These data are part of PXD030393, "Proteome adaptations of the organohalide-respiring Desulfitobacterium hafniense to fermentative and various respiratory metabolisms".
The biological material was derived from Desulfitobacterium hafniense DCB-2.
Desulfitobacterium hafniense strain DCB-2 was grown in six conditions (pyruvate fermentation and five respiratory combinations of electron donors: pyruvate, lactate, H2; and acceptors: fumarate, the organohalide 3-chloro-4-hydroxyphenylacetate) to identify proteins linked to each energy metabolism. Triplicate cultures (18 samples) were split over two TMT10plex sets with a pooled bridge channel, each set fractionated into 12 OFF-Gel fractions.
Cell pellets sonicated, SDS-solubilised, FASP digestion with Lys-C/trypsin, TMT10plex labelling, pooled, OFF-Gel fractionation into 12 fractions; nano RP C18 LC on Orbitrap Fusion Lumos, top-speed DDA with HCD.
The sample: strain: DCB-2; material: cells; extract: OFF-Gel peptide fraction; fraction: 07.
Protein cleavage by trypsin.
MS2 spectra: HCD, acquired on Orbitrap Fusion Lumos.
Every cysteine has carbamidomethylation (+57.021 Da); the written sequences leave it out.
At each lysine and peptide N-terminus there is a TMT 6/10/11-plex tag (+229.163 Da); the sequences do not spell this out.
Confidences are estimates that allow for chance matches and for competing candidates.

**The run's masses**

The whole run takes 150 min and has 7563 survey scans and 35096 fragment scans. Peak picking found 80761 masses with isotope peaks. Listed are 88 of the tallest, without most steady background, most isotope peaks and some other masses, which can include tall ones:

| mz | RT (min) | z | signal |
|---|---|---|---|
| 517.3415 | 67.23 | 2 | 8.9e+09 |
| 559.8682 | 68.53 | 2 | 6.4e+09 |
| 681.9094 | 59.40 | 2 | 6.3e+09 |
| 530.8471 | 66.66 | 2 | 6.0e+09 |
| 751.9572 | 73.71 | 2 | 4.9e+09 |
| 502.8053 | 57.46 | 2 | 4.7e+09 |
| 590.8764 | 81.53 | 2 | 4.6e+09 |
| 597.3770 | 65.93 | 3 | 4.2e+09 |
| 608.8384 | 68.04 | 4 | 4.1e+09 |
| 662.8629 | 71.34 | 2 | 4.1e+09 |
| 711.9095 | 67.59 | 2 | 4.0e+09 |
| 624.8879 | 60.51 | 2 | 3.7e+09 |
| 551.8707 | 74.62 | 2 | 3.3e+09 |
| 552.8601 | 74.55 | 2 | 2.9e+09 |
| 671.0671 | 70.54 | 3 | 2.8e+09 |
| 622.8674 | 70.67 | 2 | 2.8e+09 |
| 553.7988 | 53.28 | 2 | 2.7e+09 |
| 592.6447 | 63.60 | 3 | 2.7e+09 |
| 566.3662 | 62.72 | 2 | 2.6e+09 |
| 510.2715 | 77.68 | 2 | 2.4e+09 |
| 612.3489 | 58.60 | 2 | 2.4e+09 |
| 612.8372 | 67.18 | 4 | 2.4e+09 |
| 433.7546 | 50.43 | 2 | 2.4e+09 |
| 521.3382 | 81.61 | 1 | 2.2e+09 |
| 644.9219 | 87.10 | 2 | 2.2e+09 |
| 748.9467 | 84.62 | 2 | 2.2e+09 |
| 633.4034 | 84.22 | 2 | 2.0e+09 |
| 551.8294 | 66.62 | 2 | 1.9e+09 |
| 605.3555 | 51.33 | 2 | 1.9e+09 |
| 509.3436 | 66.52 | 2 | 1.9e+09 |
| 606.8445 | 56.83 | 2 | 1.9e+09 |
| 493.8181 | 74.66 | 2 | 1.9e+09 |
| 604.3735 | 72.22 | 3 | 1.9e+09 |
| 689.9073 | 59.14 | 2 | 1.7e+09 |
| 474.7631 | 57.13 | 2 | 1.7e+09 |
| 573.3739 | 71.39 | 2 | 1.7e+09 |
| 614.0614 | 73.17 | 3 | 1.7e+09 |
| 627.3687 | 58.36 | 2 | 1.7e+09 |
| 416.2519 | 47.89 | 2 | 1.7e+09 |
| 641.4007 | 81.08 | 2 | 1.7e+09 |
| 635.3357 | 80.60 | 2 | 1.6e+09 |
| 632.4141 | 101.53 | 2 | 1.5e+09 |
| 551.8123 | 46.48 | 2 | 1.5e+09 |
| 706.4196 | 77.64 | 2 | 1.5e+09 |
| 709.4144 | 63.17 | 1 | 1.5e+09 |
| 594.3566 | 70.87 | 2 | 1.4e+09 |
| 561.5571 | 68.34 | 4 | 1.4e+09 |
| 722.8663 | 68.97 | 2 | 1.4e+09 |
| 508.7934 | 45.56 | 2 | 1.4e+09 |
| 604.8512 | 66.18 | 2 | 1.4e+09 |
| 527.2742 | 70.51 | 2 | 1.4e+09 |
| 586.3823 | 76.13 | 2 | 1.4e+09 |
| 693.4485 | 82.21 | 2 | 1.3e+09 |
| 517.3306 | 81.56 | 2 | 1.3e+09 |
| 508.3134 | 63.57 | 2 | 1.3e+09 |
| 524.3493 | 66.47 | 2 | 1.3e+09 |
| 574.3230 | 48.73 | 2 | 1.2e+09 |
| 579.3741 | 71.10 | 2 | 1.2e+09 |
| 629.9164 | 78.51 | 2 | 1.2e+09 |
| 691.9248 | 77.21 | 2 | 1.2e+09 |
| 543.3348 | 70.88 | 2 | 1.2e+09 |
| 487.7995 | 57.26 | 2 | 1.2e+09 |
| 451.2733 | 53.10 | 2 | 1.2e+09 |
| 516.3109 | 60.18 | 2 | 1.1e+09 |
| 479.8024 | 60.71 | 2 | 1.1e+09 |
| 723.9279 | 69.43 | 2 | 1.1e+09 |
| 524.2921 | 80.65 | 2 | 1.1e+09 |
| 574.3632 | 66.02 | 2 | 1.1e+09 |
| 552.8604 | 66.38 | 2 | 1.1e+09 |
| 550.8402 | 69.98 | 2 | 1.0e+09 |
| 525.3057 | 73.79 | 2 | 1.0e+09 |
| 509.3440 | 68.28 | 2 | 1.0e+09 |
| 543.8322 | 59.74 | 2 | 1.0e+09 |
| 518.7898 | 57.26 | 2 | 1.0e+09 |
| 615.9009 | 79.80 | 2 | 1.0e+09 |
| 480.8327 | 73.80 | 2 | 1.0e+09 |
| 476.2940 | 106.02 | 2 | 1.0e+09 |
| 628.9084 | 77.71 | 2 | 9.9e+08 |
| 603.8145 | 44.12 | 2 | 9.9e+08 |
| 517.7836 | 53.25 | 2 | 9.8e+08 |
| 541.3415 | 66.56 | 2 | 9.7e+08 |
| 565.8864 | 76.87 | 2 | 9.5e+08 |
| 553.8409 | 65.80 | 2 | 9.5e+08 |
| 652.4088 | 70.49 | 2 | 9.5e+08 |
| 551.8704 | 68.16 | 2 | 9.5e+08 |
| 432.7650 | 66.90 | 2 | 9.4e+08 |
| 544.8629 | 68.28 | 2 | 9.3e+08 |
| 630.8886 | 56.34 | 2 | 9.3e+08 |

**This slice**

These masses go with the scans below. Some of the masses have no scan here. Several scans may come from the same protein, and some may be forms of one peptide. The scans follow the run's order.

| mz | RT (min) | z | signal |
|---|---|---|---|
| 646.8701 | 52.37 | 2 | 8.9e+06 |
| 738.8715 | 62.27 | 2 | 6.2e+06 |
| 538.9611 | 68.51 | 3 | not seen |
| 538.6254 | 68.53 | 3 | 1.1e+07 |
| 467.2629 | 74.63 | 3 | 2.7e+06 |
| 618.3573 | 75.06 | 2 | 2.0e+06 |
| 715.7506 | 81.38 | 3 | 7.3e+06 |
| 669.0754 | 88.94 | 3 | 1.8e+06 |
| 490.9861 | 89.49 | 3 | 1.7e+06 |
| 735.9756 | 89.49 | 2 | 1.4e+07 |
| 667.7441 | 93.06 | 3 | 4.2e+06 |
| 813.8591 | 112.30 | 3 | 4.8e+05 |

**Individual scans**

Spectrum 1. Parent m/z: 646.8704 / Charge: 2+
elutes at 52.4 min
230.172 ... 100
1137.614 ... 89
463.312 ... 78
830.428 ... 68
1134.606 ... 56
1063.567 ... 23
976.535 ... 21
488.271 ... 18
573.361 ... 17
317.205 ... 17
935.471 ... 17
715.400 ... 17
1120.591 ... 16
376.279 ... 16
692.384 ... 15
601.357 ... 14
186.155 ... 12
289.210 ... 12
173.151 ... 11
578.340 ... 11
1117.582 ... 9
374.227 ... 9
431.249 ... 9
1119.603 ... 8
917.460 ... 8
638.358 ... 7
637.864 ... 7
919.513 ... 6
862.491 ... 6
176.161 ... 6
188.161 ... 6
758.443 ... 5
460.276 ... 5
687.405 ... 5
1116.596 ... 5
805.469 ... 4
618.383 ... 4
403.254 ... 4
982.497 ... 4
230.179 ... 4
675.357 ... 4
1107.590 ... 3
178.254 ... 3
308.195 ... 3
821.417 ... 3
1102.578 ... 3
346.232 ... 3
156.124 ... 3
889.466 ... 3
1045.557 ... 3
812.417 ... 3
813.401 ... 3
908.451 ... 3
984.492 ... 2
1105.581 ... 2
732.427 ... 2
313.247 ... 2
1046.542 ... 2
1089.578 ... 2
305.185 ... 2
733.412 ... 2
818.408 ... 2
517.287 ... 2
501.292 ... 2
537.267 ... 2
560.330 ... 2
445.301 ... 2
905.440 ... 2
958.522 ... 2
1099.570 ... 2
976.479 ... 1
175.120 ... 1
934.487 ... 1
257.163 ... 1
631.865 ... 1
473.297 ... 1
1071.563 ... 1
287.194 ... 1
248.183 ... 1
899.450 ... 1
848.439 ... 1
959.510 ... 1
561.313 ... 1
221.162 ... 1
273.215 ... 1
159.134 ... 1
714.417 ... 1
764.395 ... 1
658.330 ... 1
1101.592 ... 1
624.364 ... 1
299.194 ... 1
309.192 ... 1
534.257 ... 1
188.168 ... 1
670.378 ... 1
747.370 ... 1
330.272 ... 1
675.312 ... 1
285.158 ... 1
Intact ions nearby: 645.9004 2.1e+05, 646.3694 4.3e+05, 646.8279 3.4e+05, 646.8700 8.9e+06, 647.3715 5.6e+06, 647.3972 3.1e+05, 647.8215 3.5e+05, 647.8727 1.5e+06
Identified fragments:
376.279 y(1)
463.312 y(2)
578.340 y(3)
692.384 y(4)
805.469 y(5)
862.491 y(6)
919.513 y(7)
976.535 y(8)
317.205 b(1)
374.227 b(2)
431.249 b(3)
488.271 b(4)
601.357 b(5)
715.400 b(6)
830.428 b(7)
917.460 b(8)
445.301 y(2)-H2O
560.330 y(3)-H2O
561.313 y(3)-NH3
675.357 y(4)-NH3
958.522 y(8)-H2O
959.510 y(8)-NH3
812.417 b(7)-H2O
813.401 b(7)-NH3
899.450 b(8)-H2O
289.210 a(1)
346.232 a(2)
403.254 a(3)
460.276 a(4)
573.361 a(5)
687.405 a(6)
889.466 a(8)
637.864 precursor-H2O(2+)
638.358 precursor-NH3(2+)
285.158 int. GLN
230.172 intact tag
Rank 1: SGGGLNDSK (high)

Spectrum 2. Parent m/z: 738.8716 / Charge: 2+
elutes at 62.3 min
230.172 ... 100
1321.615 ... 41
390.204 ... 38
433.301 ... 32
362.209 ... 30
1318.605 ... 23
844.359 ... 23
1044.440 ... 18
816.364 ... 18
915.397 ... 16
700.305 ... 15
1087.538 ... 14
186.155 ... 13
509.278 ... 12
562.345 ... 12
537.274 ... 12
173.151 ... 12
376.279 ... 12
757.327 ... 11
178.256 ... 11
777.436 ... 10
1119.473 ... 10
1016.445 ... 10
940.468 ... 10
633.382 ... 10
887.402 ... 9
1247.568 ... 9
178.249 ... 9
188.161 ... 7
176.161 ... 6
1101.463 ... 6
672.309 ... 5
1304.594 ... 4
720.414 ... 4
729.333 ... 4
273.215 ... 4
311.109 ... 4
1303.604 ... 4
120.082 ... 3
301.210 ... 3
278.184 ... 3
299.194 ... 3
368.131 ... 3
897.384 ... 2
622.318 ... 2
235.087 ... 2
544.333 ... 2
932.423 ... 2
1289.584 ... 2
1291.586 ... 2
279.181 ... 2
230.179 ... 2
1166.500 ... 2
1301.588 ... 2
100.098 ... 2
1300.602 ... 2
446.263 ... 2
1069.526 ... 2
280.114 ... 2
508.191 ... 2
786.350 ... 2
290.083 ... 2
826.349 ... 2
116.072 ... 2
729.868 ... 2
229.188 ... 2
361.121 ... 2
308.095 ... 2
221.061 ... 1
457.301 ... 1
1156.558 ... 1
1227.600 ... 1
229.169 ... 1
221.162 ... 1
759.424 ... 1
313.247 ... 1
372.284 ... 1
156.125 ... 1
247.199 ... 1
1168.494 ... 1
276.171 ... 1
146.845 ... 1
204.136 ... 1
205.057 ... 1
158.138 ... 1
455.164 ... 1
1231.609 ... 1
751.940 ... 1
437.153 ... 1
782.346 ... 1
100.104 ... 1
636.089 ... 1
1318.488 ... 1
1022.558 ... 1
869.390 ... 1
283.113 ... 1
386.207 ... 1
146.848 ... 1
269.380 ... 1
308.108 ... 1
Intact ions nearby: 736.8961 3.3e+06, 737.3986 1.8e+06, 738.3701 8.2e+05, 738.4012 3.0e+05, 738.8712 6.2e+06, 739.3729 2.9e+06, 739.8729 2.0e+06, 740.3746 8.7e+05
Identified fragments:
376.279 y(1)
433.301 y(2)
562.345 y(3)
633.382 y(4)
720.414 y(5)
777.436 y(6)
940.468 y(7)
1087.538 y(8)
390.204 b(1)
537.274 b(2)
700.305 b(3)
757.327 b(4)
844.359 b(5)
915.397 b(6)
1044.440 b(7)
1101.463 b(8)
544.333 y(3)-H2O
759.424 y(6)-H2O
1069.526 y(8)-H2O
826.349 b(5)-H2O
897.384 b(6)-H2O
362.209 a(1)
509.278 a(2)
672.309 a(3)
729.333 a(4)
816.364 a(5)
887.402 a(6)
1016.445 a(7)
729.868 precursor-H2O(2+)
221.061 int. M[Dioxidation]G
283.113 int. FM[Dioxidation]-CO
290.083 int. M[Dioxidation]GS-H2O
308.095 int. M[Dioxidation]GS
311.109 int. FM[Dioxidation]
368.131 int. FM[Dioxidation]G
455.164 int. FM[Dioxidation]GS
120.082 imm(F)
230.172 intact tag
Rank 1: CFM[Dioxidation]GSAEGK (fairly high)

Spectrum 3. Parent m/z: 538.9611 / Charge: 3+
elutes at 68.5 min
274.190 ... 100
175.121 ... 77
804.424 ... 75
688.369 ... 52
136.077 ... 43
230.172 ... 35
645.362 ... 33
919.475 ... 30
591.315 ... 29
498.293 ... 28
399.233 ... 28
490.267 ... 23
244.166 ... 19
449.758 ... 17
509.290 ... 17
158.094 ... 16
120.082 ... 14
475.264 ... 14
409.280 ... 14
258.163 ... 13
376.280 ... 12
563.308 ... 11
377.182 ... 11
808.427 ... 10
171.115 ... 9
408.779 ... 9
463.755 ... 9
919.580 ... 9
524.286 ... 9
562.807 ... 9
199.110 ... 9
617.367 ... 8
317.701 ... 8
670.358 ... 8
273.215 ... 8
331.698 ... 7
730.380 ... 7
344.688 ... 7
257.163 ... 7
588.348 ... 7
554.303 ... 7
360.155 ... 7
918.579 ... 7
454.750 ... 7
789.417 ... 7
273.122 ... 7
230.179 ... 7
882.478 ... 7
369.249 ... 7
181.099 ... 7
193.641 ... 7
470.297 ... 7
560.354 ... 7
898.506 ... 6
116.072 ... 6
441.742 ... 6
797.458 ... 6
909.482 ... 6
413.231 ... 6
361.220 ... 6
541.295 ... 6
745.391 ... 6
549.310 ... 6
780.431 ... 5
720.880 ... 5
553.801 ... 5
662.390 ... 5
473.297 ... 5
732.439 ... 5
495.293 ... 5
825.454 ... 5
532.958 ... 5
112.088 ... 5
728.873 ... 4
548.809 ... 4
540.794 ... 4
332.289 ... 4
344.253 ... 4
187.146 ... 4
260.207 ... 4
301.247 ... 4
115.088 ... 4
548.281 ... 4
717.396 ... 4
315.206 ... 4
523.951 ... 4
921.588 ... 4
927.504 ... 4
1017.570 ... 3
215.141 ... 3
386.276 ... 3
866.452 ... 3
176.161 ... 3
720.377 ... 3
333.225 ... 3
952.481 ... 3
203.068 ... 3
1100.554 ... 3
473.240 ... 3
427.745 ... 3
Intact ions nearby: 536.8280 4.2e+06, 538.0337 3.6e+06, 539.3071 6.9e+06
Identified fragments:
175.121 y(1)
377.182 y(3)
490.267 y(4)
591.315 y(5)
688.369 y(6)
344.688 y(6)(2+)
789.417 y(7)
952.481 y(8)
386.276 b(1)
193.641 b(1)(2+)
258.163 b(2)(2+)
662.390 b(3)
331.698 b(3)(2+)
825.454 b(4)
413.231 b(4)(2+)
463.755 b(5)(2+)
562.807 b(7)(2+)
720.377 b(10)(2+)
158.094 y(1)-NH3
273.122 y(2)-NH3
360.155 y(3)-NH3
473.240 y(4)-NH3
670.358 y(6)-H2O
498.293 b(2)-NH3
645.362 b(3)-NH3
808.427 b(4)-NH3
909.482 b(5)-NH3
454.750 b(5)-H2O(2+)
553.801 b(7)-H2O(2+)
797.458 a(4)
171.115 int. TP-CO
181.099 int. TP-H2O
187.146 int. TL-CO
199.110 int. TP
203.068 int. SD
215.141 int. TL
112.088 imm(R-NH3)
120.082 imm(F)
136.077 imm(Y)
230.172 intact tag
554.303 b(7)-H2O(2+) isotope
563.308 b(7)(2+) isotope
720.880 b(10)(2+) isotope
Rank 1: REFYTPTLSDR selected as M+1 (high)

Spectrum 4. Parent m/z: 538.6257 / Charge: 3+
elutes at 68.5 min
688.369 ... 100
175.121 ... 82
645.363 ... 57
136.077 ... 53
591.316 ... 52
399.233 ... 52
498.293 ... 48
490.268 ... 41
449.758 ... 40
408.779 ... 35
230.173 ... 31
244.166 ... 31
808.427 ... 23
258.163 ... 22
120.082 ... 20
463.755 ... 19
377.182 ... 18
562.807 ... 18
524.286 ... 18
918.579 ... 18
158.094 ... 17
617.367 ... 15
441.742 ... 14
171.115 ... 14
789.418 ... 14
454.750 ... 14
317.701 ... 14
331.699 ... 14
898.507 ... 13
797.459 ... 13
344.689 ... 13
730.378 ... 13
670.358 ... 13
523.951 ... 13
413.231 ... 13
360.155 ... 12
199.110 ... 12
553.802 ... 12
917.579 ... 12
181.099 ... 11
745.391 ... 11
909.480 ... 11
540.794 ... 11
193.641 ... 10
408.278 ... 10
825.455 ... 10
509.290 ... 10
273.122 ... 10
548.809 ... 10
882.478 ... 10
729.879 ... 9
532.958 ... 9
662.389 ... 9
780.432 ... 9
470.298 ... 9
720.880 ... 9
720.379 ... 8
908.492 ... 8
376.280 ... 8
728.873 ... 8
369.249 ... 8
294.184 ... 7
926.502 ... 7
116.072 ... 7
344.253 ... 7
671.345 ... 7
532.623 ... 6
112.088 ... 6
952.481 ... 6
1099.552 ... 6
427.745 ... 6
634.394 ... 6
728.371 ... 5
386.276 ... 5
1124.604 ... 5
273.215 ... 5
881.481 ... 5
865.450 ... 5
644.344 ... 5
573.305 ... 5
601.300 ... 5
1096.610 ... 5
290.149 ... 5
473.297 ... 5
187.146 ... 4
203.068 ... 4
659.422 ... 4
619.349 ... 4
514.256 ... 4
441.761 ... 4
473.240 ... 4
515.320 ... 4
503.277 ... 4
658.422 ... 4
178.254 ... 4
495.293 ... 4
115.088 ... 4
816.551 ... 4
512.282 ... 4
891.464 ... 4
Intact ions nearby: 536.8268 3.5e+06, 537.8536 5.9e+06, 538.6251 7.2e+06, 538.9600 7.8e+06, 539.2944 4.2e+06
Identified fragments:
175.121 y(1)
290.149 y(2)
377.182 y(3)
490.268 y(4)
591.316 y(5)
688.369 y(6)
344.689 y(6)(2+)
789.418 y(7)
952.481 y(8)
1099.552 y(9)
386.276 b(1)
193.641 b(1)(2+)
515.320 b(2)
258.163 b(2)(2+)
662.389 b(3)
331.699 b(3)(2+)
825.455 b(4)
413.231 b(4)(2+)
926.502 b(5)
463.755 b(5)(2+)
512.282 b(6)(2+)
1124.604 b(7)
562.807 b(7)(2+)
619.349 b(8)(2+)
720.379 b(10)(2+)
158.094 y(1)-NH3
273.122 y(2)-NH3
360.155 y(3)-NH3
473.240 y(4)-NH3
573.305 y(5)-H2O
670.358 y(6)-H2O
671.345 y(6)-NH3
498.293 b(2)-NH3
645.363 b(3)-NH3
808.427 b(4)-NH3
908.492 b(5)-H2O
909.480 b(5)-NH3
454.750 b(5)-H2O(2+)
503.277 b(6)-H2O(2+)
553.802 b(7)-H2O(2+)
634.394 a(3)
797.459 a(4)
898.507 a(5)
1096.610 a(7)
532.623 precursor-H2O(3+)
171.115 int. TP-CO
181.099 int. TP-H2O
199.110 int. TP
203.068 int. SD
514.256 int. PTLSD
112.088 imm(R-NH3)
120.082 imm(F)
136.077 imm(Y)
230.173 intact tag
532.958 precursor-H2O(3+) isotope
720.880 b(10)(2+) isotope
Rank 1: REFYTPTLSDR (high)

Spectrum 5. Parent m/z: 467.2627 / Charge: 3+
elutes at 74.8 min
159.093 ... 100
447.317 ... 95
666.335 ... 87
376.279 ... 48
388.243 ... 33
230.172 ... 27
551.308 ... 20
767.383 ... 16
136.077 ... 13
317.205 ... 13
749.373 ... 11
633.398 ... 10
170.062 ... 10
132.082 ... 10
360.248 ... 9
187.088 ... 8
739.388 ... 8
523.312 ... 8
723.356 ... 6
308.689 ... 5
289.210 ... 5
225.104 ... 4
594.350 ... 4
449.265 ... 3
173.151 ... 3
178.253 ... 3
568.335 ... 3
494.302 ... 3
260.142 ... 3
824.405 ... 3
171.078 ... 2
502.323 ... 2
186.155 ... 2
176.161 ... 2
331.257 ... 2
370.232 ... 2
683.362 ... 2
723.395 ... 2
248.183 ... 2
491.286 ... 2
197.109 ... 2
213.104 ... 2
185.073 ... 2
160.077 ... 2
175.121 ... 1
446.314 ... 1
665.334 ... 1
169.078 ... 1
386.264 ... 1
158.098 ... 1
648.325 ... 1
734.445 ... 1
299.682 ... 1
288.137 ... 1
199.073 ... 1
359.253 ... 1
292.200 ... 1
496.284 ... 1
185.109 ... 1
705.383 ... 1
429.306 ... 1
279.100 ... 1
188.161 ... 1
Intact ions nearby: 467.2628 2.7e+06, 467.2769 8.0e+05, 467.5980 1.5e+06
Identified fragments:
376.279 y(1)
447.317 y(2)
633.398 y(3)
734.445 y(4)
317.205 b(1)
388.243 b(2)
551.308 b(3)
666.335 b(4)
767.383 b(5)
359.253 y(1)-NH3
429.306 y(2)-H2O
308.689 y(3)-NH3(2+)
370.232 b(2)-H2O
648.325 b(4)-H2O
749.373 b(5)-H2O
289.210 a(1)
360.248 a(2)
523.312 a(3)
739.388 a(5)
260.142 int. TW-CO
279.100 int. YD
288.137 int. TW
136.077 imm(Y)
159.093 imm(W)
230.172 intact tag
Rank 1: SAYDTWAK (high)

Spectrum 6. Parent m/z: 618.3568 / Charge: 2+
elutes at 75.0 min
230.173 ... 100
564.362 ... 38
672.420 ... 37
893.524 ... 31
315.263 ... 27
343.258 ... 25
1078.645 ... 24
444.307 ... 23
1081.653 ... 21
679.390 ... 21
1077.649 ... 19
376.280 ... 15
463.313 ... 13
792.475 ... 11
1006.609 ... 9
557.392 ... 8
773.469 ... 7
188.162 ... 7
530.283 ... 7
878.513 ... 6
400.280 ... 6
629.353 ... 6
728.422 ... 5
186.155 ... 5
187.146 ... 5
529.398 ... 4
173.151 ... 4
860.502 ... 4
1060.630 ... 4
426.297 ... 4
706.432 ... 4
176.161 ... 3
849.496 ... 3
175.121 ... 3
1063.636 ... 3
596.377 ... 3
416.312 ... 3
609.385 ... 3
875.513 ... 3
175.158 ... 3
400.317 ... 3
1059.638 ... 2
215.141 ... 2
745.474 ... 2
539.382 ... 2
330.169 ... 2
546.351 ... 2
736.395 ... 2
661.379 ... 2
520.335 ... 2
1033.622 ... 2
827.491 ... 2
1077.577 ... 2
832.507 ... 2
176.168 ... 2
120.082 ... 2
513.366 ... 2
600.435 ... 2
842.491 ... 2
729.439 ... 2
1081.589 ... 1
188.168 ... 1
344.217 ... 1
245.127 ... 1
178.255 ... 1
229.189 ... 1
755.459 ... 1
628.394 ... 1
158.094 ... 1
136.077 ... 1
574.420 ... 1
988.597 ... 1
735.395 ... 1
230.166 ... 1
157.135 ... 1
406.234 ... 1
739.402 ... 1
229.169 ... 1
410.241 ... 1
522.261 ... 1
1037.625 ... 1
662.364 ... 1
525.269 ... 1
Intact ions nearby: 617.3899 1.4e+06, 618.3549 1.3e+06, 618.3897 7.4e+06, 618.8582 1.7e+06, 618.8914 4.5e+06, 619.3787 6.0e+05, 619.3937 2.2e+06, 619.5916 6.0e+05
Identified fragments:
175.121 y(1)
706.432 y(6)
344.217 b(1)
530.283 b(3)
629.353 b(4)
728.422 b(5)
827.491 b(6)
158.094 y(1)-NH3
245.127 y(2)-NH3
120.082 imm(F)
230.173 intact tag
Rank 1: NADVVVFSR (fairly high)
Probably mixed in: ITIDTSK/2 at m/z 618.39, with y(1) 376.280, b(2) 444.307, y(2) 463.313, b(3) 557.392, y(3) 564.362, b(4) 672.420, y(4) 679.390, b(5) 773.469, y(5) 792.475, b(6) 860.502, y(6) 893.524

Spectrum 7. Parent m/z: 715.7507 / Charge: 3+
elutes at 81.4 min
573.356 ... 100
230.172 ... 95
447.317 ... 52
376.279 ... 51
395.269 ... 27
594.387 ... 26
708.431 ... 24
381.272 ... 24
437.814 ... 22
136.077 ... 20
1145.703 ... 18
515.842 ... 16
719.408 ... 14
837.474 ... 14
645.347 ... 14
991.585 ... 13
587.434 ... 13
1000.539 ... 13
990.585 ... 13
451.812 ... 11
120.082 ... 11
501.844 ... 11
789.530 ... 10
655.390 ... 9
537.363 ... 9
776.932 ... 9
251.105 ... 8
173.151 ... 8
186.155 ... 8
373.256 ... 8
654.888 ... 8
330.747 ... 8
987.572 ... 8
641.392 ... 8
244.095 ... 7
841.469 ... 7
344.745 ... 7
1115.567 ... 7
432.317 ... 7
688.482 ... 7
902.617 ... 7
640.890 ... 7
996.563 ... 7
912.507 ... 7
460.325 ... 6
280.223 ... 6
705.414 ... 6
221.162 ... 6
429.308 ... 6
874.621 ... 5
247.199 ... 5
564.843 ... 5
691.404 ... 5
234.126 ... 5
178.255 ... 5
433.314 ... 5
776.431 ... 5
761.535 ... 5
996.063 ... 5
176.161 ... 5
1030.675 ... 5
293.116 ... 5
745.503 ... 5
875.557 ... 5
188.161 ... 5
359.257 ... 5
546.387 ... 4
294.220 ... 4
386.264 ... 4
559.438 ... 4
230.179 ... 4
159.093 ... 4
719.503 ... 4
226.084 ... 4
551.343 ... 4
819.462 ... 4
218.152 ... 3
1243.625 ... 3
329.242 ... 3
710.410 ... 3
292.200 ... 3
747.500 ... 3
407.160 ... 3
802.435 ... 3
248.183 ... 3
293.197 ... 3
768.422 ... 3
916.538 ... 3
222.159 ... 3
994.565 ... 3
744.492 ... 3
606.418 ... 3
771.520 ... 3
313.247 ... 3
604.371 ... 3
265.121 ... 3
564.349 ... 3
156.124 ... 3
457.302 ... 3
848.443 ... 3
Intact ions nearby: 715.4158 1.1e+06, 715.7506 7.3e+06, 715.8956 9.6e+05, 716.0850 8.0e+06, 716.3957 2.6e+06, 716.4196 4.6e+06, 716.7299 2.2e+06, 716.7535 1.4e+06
Identified fragments:
376.279 y(1)
447.317 y(2)
594.387 y(3)
708.431 y(4)
837.474 y(5)
1000.539 y(6)
1115.567 y(7)
1243.625 y(8)
587.434 b(1)
294.220 b(1)(2+)
688.482 b(2)
344.745 b(2)(2+)
789.530 b(3)
395.269 b(3)(2+)
902.617 b(4)
451.812 b(4)(2+)
1030.675 b(5)
515.842 b(5)(2+)
1145.703 b(6)
573.356 b(6)(2+)
654.888 b(7)(2+)
719.408 b(8)(2+)
776.431 b(9)(2+)
429.308 y(2)-H2O
691.404 y(4)-NH3
819.462 y(5)-H2O
771.520 b(3)-H2O
386.264 b(3)-H2O(2+)
564.349 b(6)-H2O(2+)
564.843 b(6)-NH3(2+)
710.410 b(8)-H2O(2+)
559.438 a(1)
761.535 a(3)
874.621 a(4)
244.095 int. QD
265.121 int. YE-CO
293.116 int. YE
407.160 int. QDY
120.082 imm(F)
136.077 imm(Y)
230.172 intact tag
655.390 b(7)(2+) isotope
776.932 b(9)(2+) isotope
Rank 1: KTTLQDYENFAK (high)

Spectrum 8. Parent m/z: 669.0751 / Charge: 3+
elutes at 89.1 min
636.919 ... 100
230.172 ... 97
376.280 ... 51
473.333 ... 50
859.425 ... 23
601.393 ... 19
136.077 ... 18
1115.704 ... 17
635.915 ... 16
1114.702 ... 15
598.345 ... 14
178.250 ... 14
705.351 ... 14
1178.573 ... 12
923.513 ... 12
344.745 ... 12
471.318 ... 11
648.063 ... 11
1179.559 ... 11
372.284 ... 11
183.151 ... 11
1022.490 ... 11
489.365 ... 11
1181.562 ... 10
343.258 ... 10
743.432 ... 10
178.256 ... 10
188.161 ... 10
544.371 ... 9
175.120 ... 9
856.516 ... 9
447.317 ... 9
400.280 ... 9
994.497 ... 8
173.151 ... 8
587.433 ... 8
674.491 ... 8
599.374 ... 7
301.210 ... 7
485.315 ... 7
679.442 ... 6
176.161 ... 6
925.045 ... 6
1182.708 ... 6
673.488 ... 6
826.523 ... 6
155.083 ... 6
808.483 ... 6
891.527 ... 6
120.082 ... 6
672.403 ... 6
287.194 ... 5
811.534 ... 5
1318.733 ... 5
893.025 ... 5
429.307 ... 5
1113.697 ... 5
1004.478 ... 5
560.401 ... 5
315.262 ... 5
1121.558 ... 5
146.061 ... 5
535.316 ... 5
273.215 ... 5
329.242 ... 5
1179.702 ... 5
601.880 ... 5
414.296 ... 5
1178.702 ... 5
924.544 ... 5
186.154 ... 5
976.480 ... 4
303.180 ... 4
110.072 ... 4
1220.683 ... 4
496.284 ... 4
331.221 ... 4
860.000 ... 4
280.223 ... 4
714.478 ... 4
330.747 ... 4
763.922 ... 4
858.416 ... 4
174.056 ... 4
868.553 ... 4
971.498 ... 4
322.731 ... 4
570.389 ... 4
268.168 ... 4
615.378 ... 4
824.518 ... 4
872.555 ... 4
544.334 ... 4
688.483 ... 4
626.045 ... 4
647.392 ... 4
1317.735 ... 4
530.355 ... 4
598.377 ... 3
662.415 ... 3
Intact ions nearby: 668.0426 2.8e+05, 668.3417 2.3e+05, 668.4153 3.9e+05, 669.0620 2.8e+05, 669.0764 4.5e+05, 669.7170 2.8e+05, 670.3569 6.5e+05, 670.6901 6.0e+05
Identified fragments:
376.280 y(1)
489.365 y(2)
679.442 y(3)
808.483 y(4)
923.513 y(5)
1220.683 y(8)
1317.735 y(9)
587.433 b(1)
688.483 b(2)
344.745 b(2)(2+)
485.315 b(5)(2+)
599.374 b(7)(2+)
662.415 y(3)-NH3
230.172 intact tag
1318.733 y(9) isotope
Rank 1: KTPPSIDEW[Trp->Kynurenin]LK (low)

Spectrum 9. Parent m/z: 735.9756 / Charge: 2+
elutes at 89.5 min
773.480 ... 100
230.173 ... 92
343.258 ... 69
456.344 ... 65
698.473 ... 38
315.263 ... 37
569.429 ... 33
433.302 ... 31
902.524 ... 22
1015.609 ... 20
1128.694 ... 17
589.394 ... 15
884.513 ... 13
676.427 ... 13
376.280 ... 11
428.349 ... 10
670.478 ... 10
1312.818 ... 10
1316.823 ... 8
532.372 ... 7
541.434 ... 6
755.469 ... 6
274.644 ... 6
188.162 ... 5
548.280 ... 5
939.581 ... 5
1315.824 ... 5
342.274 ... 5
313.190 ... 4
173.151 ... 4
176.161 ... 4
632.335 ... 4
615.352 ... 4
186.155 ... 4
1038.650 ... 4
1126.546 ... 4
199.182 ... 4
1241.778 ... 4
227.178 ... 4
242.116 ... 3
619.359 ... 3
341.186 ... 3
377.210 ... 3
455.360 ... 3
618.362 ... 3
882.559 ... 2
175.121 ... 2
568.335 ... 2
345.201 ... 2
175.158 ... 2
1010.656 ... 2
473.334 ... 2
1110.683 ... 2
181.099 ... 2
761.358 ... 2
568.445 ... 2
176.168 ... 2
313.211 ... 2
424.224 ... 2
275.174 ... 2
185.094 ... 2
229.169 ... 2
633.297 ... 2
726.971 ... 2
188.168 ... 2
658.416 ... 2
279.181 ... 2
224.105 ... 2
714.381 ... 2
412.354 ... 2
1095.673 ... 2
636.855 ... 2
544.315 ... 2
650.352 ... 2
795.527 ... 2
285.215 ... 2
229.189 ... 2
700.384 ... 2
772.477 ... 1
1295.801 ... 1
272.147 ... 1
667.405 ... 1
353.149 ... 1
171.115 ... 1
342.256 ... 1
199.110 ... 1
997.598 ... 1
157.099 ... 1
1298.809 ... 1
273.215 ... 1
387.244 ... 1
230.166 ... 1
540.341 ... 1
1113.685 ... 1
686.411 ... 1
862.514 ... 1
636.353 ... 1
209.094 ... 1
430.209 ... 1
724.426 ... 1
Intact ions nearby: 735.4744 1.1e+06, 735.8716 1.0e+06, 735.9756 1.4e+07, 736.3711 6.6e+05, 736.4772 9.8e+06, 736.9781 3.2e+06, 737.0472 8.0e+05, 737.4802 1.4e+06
Identified fragments:
376.280 y(1)
433.302 y(2)
532.372 y(3)
589.394 y(4)
676.427 y(5)
773.480 y(6)
387.244 y(6)(2+)
902.524 y(7)
1015.609 y(8)
1128.694 y(9)
343.258 b(1)
456.344 b(2)
569.429 b(3)
698.473 b(4)
795.527 b(5)
882.559 b(6)
939.581 b(7)
1038.650 b(8)
1095.673 b(9)
658.416 y(5)-H2O
755.469 y(6)-H2O
884.513 y(7)-H2O
997.598 y(8)-H2O
1110.683 y(9)-H2O
315.263 a(1)
428.349 a(2)
541.434 a(3)
670.478 a(4)
1010.656 a(8)
726.971 precursor-H2O(2+)
157.099 int. GV
185.094 int. PS
199.182 int. II-CO
224.105 int. PSG-H2O
227.178 int. II
242.116 int. PSG
341.186 int. PSGV
230.173 intact tag
Rank 1: IIIEPSGVGK (high)

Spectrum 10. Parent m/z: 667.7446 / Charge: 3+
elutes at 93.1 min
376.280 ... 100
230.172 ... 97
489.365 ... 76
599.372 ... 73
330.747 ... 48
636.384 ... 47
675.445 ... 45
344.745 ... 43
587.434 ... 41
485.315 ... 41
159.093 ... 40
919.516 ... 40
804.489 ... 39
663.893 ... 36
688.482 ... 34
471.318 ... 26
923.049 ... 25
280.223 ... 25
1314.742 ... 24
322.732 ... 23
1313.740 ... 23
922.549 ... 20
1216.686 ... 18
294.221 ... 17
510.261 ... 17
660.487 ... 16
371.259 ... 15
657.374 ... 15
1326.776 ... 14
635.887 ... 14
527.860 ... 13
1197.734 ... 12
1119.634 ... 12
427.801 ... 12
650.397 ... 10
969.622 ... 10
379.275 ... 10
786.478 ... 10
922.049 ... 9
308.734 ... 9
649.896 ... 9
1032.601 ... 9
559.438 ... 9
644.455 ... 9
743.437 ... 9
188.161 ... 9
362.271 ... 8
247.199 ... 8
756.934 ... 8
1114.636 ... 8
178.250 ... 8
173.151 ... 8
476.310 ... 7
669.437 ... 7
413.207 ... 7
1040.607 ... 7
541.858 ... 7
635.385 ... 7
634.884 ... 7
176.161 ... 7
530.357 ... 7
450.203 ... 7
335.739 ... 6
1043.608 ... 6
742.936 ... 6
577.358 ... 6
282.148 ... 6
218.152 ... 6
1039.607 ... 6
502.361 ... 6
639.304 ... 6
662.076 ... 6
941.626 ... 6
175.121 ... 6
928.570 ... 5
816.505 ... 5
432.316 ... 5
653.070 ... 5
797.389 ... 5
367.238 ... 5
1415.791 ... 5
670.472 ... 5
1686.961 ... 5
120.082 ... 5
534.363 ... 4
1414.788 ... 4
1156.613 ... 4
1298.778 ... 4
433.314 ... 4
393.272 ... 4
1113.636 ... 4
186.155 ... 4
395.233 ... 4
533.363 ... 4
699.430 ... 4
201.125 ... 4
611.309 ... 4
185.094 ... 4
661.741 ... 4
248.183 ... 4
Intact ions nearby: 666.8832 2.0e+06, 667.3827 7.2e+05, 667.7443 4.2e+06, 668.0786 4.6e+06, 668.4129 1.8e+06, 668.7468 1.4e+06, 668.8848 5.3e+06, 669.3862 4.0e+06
Identified fragments:
376.280 y(1)
489.365 y(2)
675.445 y(3)
804.489 y(4)
919.516 y(5)
1032.601 y(6)
1119.634 y(7)
1216.686 y(8)
1313.740 y(9)
657.374 y(9)(2+)
1414.788 y(10)
587.434 b(1)
294.221 b(1)(2+)
688.482 b(2)
344.745 b(2)(2+)
393.272 b(3)(2+)
969.622 b(5)
485.315 b(5)(2+)
541.858 b(6)(2+)
1197.734 b(7)
599.372 b(7)(2+)
1326.776 b(8)
663.893 b(8)(2+)
756.934 b(9)(2+)
786.478 y(4)-H2O
670.472 b(2)-H2O
335.739 b(2)-H2O(2+)
476.310 b(5)-H2O(2+)
559.438 a(1)
660.487 a(2)
941.626 a(5)
1298.778 a(8)
661.741 precursor-H2O(3+)
185.094 int. PS
201.125 int. SI
282.148 int. PPS
395.233 int. PPSI
413.207 int. PSID
510.261 int. PPSID
639.304 int. PPSIDE
159.093 imm(W)
230.172 intact tag
662.076 precursor-H2O(3+) isotope
1314.742 y(9) isotope
1415.791 y(10) isotope
Rank 1: KTPPSIDEWLK (high)

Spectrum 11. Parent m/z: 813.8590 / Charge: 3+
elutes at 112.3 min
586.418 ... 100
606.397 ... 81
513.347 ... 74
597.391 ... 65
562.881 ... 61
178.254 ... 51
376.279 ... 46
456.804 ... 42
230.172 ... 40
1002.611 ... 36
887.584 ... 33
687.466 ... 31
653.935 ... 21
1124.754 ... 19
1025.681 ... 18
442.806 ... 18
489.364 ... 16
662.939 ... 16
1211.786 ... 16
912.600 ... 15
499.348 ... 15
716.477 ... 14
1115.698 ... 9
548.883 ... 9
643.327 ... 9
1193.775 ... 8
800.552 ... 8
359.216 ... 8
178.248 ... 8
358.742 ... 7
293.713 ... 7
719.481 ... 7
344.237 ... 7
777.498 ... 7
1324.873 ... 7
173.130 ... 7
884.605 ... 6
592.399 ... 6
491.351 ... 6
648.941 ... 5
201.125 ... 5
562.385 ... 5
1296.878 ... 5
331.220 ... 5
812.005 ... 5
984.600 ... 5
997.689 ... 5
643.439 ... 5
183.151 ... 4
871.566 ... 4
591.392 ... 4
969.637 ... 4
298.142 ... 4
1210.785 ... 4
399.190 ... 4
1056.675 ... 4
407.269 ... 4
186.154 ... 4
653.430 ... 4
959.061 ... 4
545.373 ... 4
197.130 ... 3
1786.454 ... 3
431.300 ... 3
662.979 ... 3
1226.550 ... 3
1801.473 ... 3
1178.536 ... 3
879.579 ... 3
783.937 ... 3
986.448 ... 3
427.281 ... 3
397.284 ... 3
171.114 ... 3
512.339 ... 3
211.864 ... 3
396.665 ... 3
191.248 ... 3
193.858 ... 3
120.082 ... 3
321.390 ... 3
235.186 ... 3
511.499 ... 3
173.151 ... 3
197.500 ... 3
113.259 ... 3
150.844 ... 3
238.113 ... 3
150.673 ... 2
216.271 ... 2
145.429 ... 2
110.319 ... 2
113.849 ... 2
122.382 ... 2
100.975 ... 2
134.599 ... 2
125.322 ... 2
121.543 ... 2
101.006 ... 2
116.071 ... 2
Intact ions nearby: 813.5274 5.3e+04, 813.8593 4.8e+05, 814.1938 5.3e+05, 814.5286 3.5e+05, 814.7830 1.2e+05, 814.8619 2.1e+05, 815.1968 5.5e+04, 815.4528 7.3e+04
Identified fragments:
376.279 y(1)
489.364 y(2)
586.418 y(3)
293.713 y(3)(2+)
687.466 y(4)
344.237 y(4)(2+)
800.552 y(5)
887.584 y(6)
1002.611 y(7)
1115.698 y(8)
359.216 b(1)
716.477 b(2)
358.742 b(2)(2+)
407.269 b(3)(2+)
912.600 b(4)
456.804 b(4)(2+)
1025.681 b(5)
513.347 b(5)(2+)
1124.754 b(6)
562.881 b(6)(2+)
1211.786 b(7)
606.397 b(7)(2+)
1324.873 b(8)
662.939 b(8)(2+)
719.481 b(9)(2+)
984.600 y(7)-H2O
1193.775 b(7)-H2O
597.391 b(7)-H2O(2+)
653.935 b(8)-H2O(2+)
812.005 b(11)-NH3(2+)
331.220 a(1)
884.605 a(4)
997.689 a(5)
1296.878 a(8)
173.130 int. SL-CO
197.130 int. PV
201.125 int. SL
230.172 intact tag
Rank 1: EKPVLVSLIN[Deamidated]SLTPLK (fairly high)

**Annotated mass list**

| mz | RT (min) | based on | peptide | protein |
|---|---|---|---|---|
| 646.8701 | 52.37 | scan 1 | SGGGLNDSK | mtgB |
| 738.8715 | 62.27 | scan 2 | CFM[Dioxidation]GSAEGK | mtgB |
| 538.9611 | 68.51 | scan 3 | REFYTPTLSDR selected as M+1 | mtgB |
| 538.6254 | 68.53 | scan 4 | REFYTPTLSDR | mtgB |
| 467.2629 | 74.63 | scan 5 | SAYDTWAK | mtgB |
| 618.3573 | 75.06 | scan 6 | NADVVVFSR | Cobalamin synthesis protein P47K (B8FY10) |
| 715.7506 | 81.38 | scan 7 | KTTLQDYENFAK | mtgB |
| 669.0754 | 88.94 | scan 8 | KTPPSIDEW[Trp->Kynurenin]LK (only a guess) | Molybdopterin converting factor, subunit 2 (B8FYF7), if the peptide is right |
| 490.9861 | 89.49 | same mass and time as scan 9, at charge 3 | IIIEPSGVGK | Cobalamin synthesis protein P47K (B8FY10) |
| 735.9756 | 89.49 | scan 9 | IIIEPSGVGK | Cobalamin synthesis protein P47K (B8FY10) |
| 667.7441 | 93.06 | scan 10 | KTPPSIDEWLK | Molybdopterin converting factor, subunit 2 (B8FYF7) |
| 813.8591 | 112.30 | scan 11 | EKPVLVSLIN[Deamidated]SLTPLK | mtgB |

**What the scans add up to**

- Scans 1, 2, 3, 4, 5, 7 and 11: 6 peptides of Glycine betaine methyltransferase (mtgB, Q24SP7). These scans cover residues 111-122, 163-171, 193-208, 313-321 and 414-432 of its 479 residues.
- Scans 6 and 9: 2 peptides of Cobalamin synthesis protein P47K (Dhaf_0046, B8FY10). These scans cover residues 89-98 and 146-154 of its 345 residues.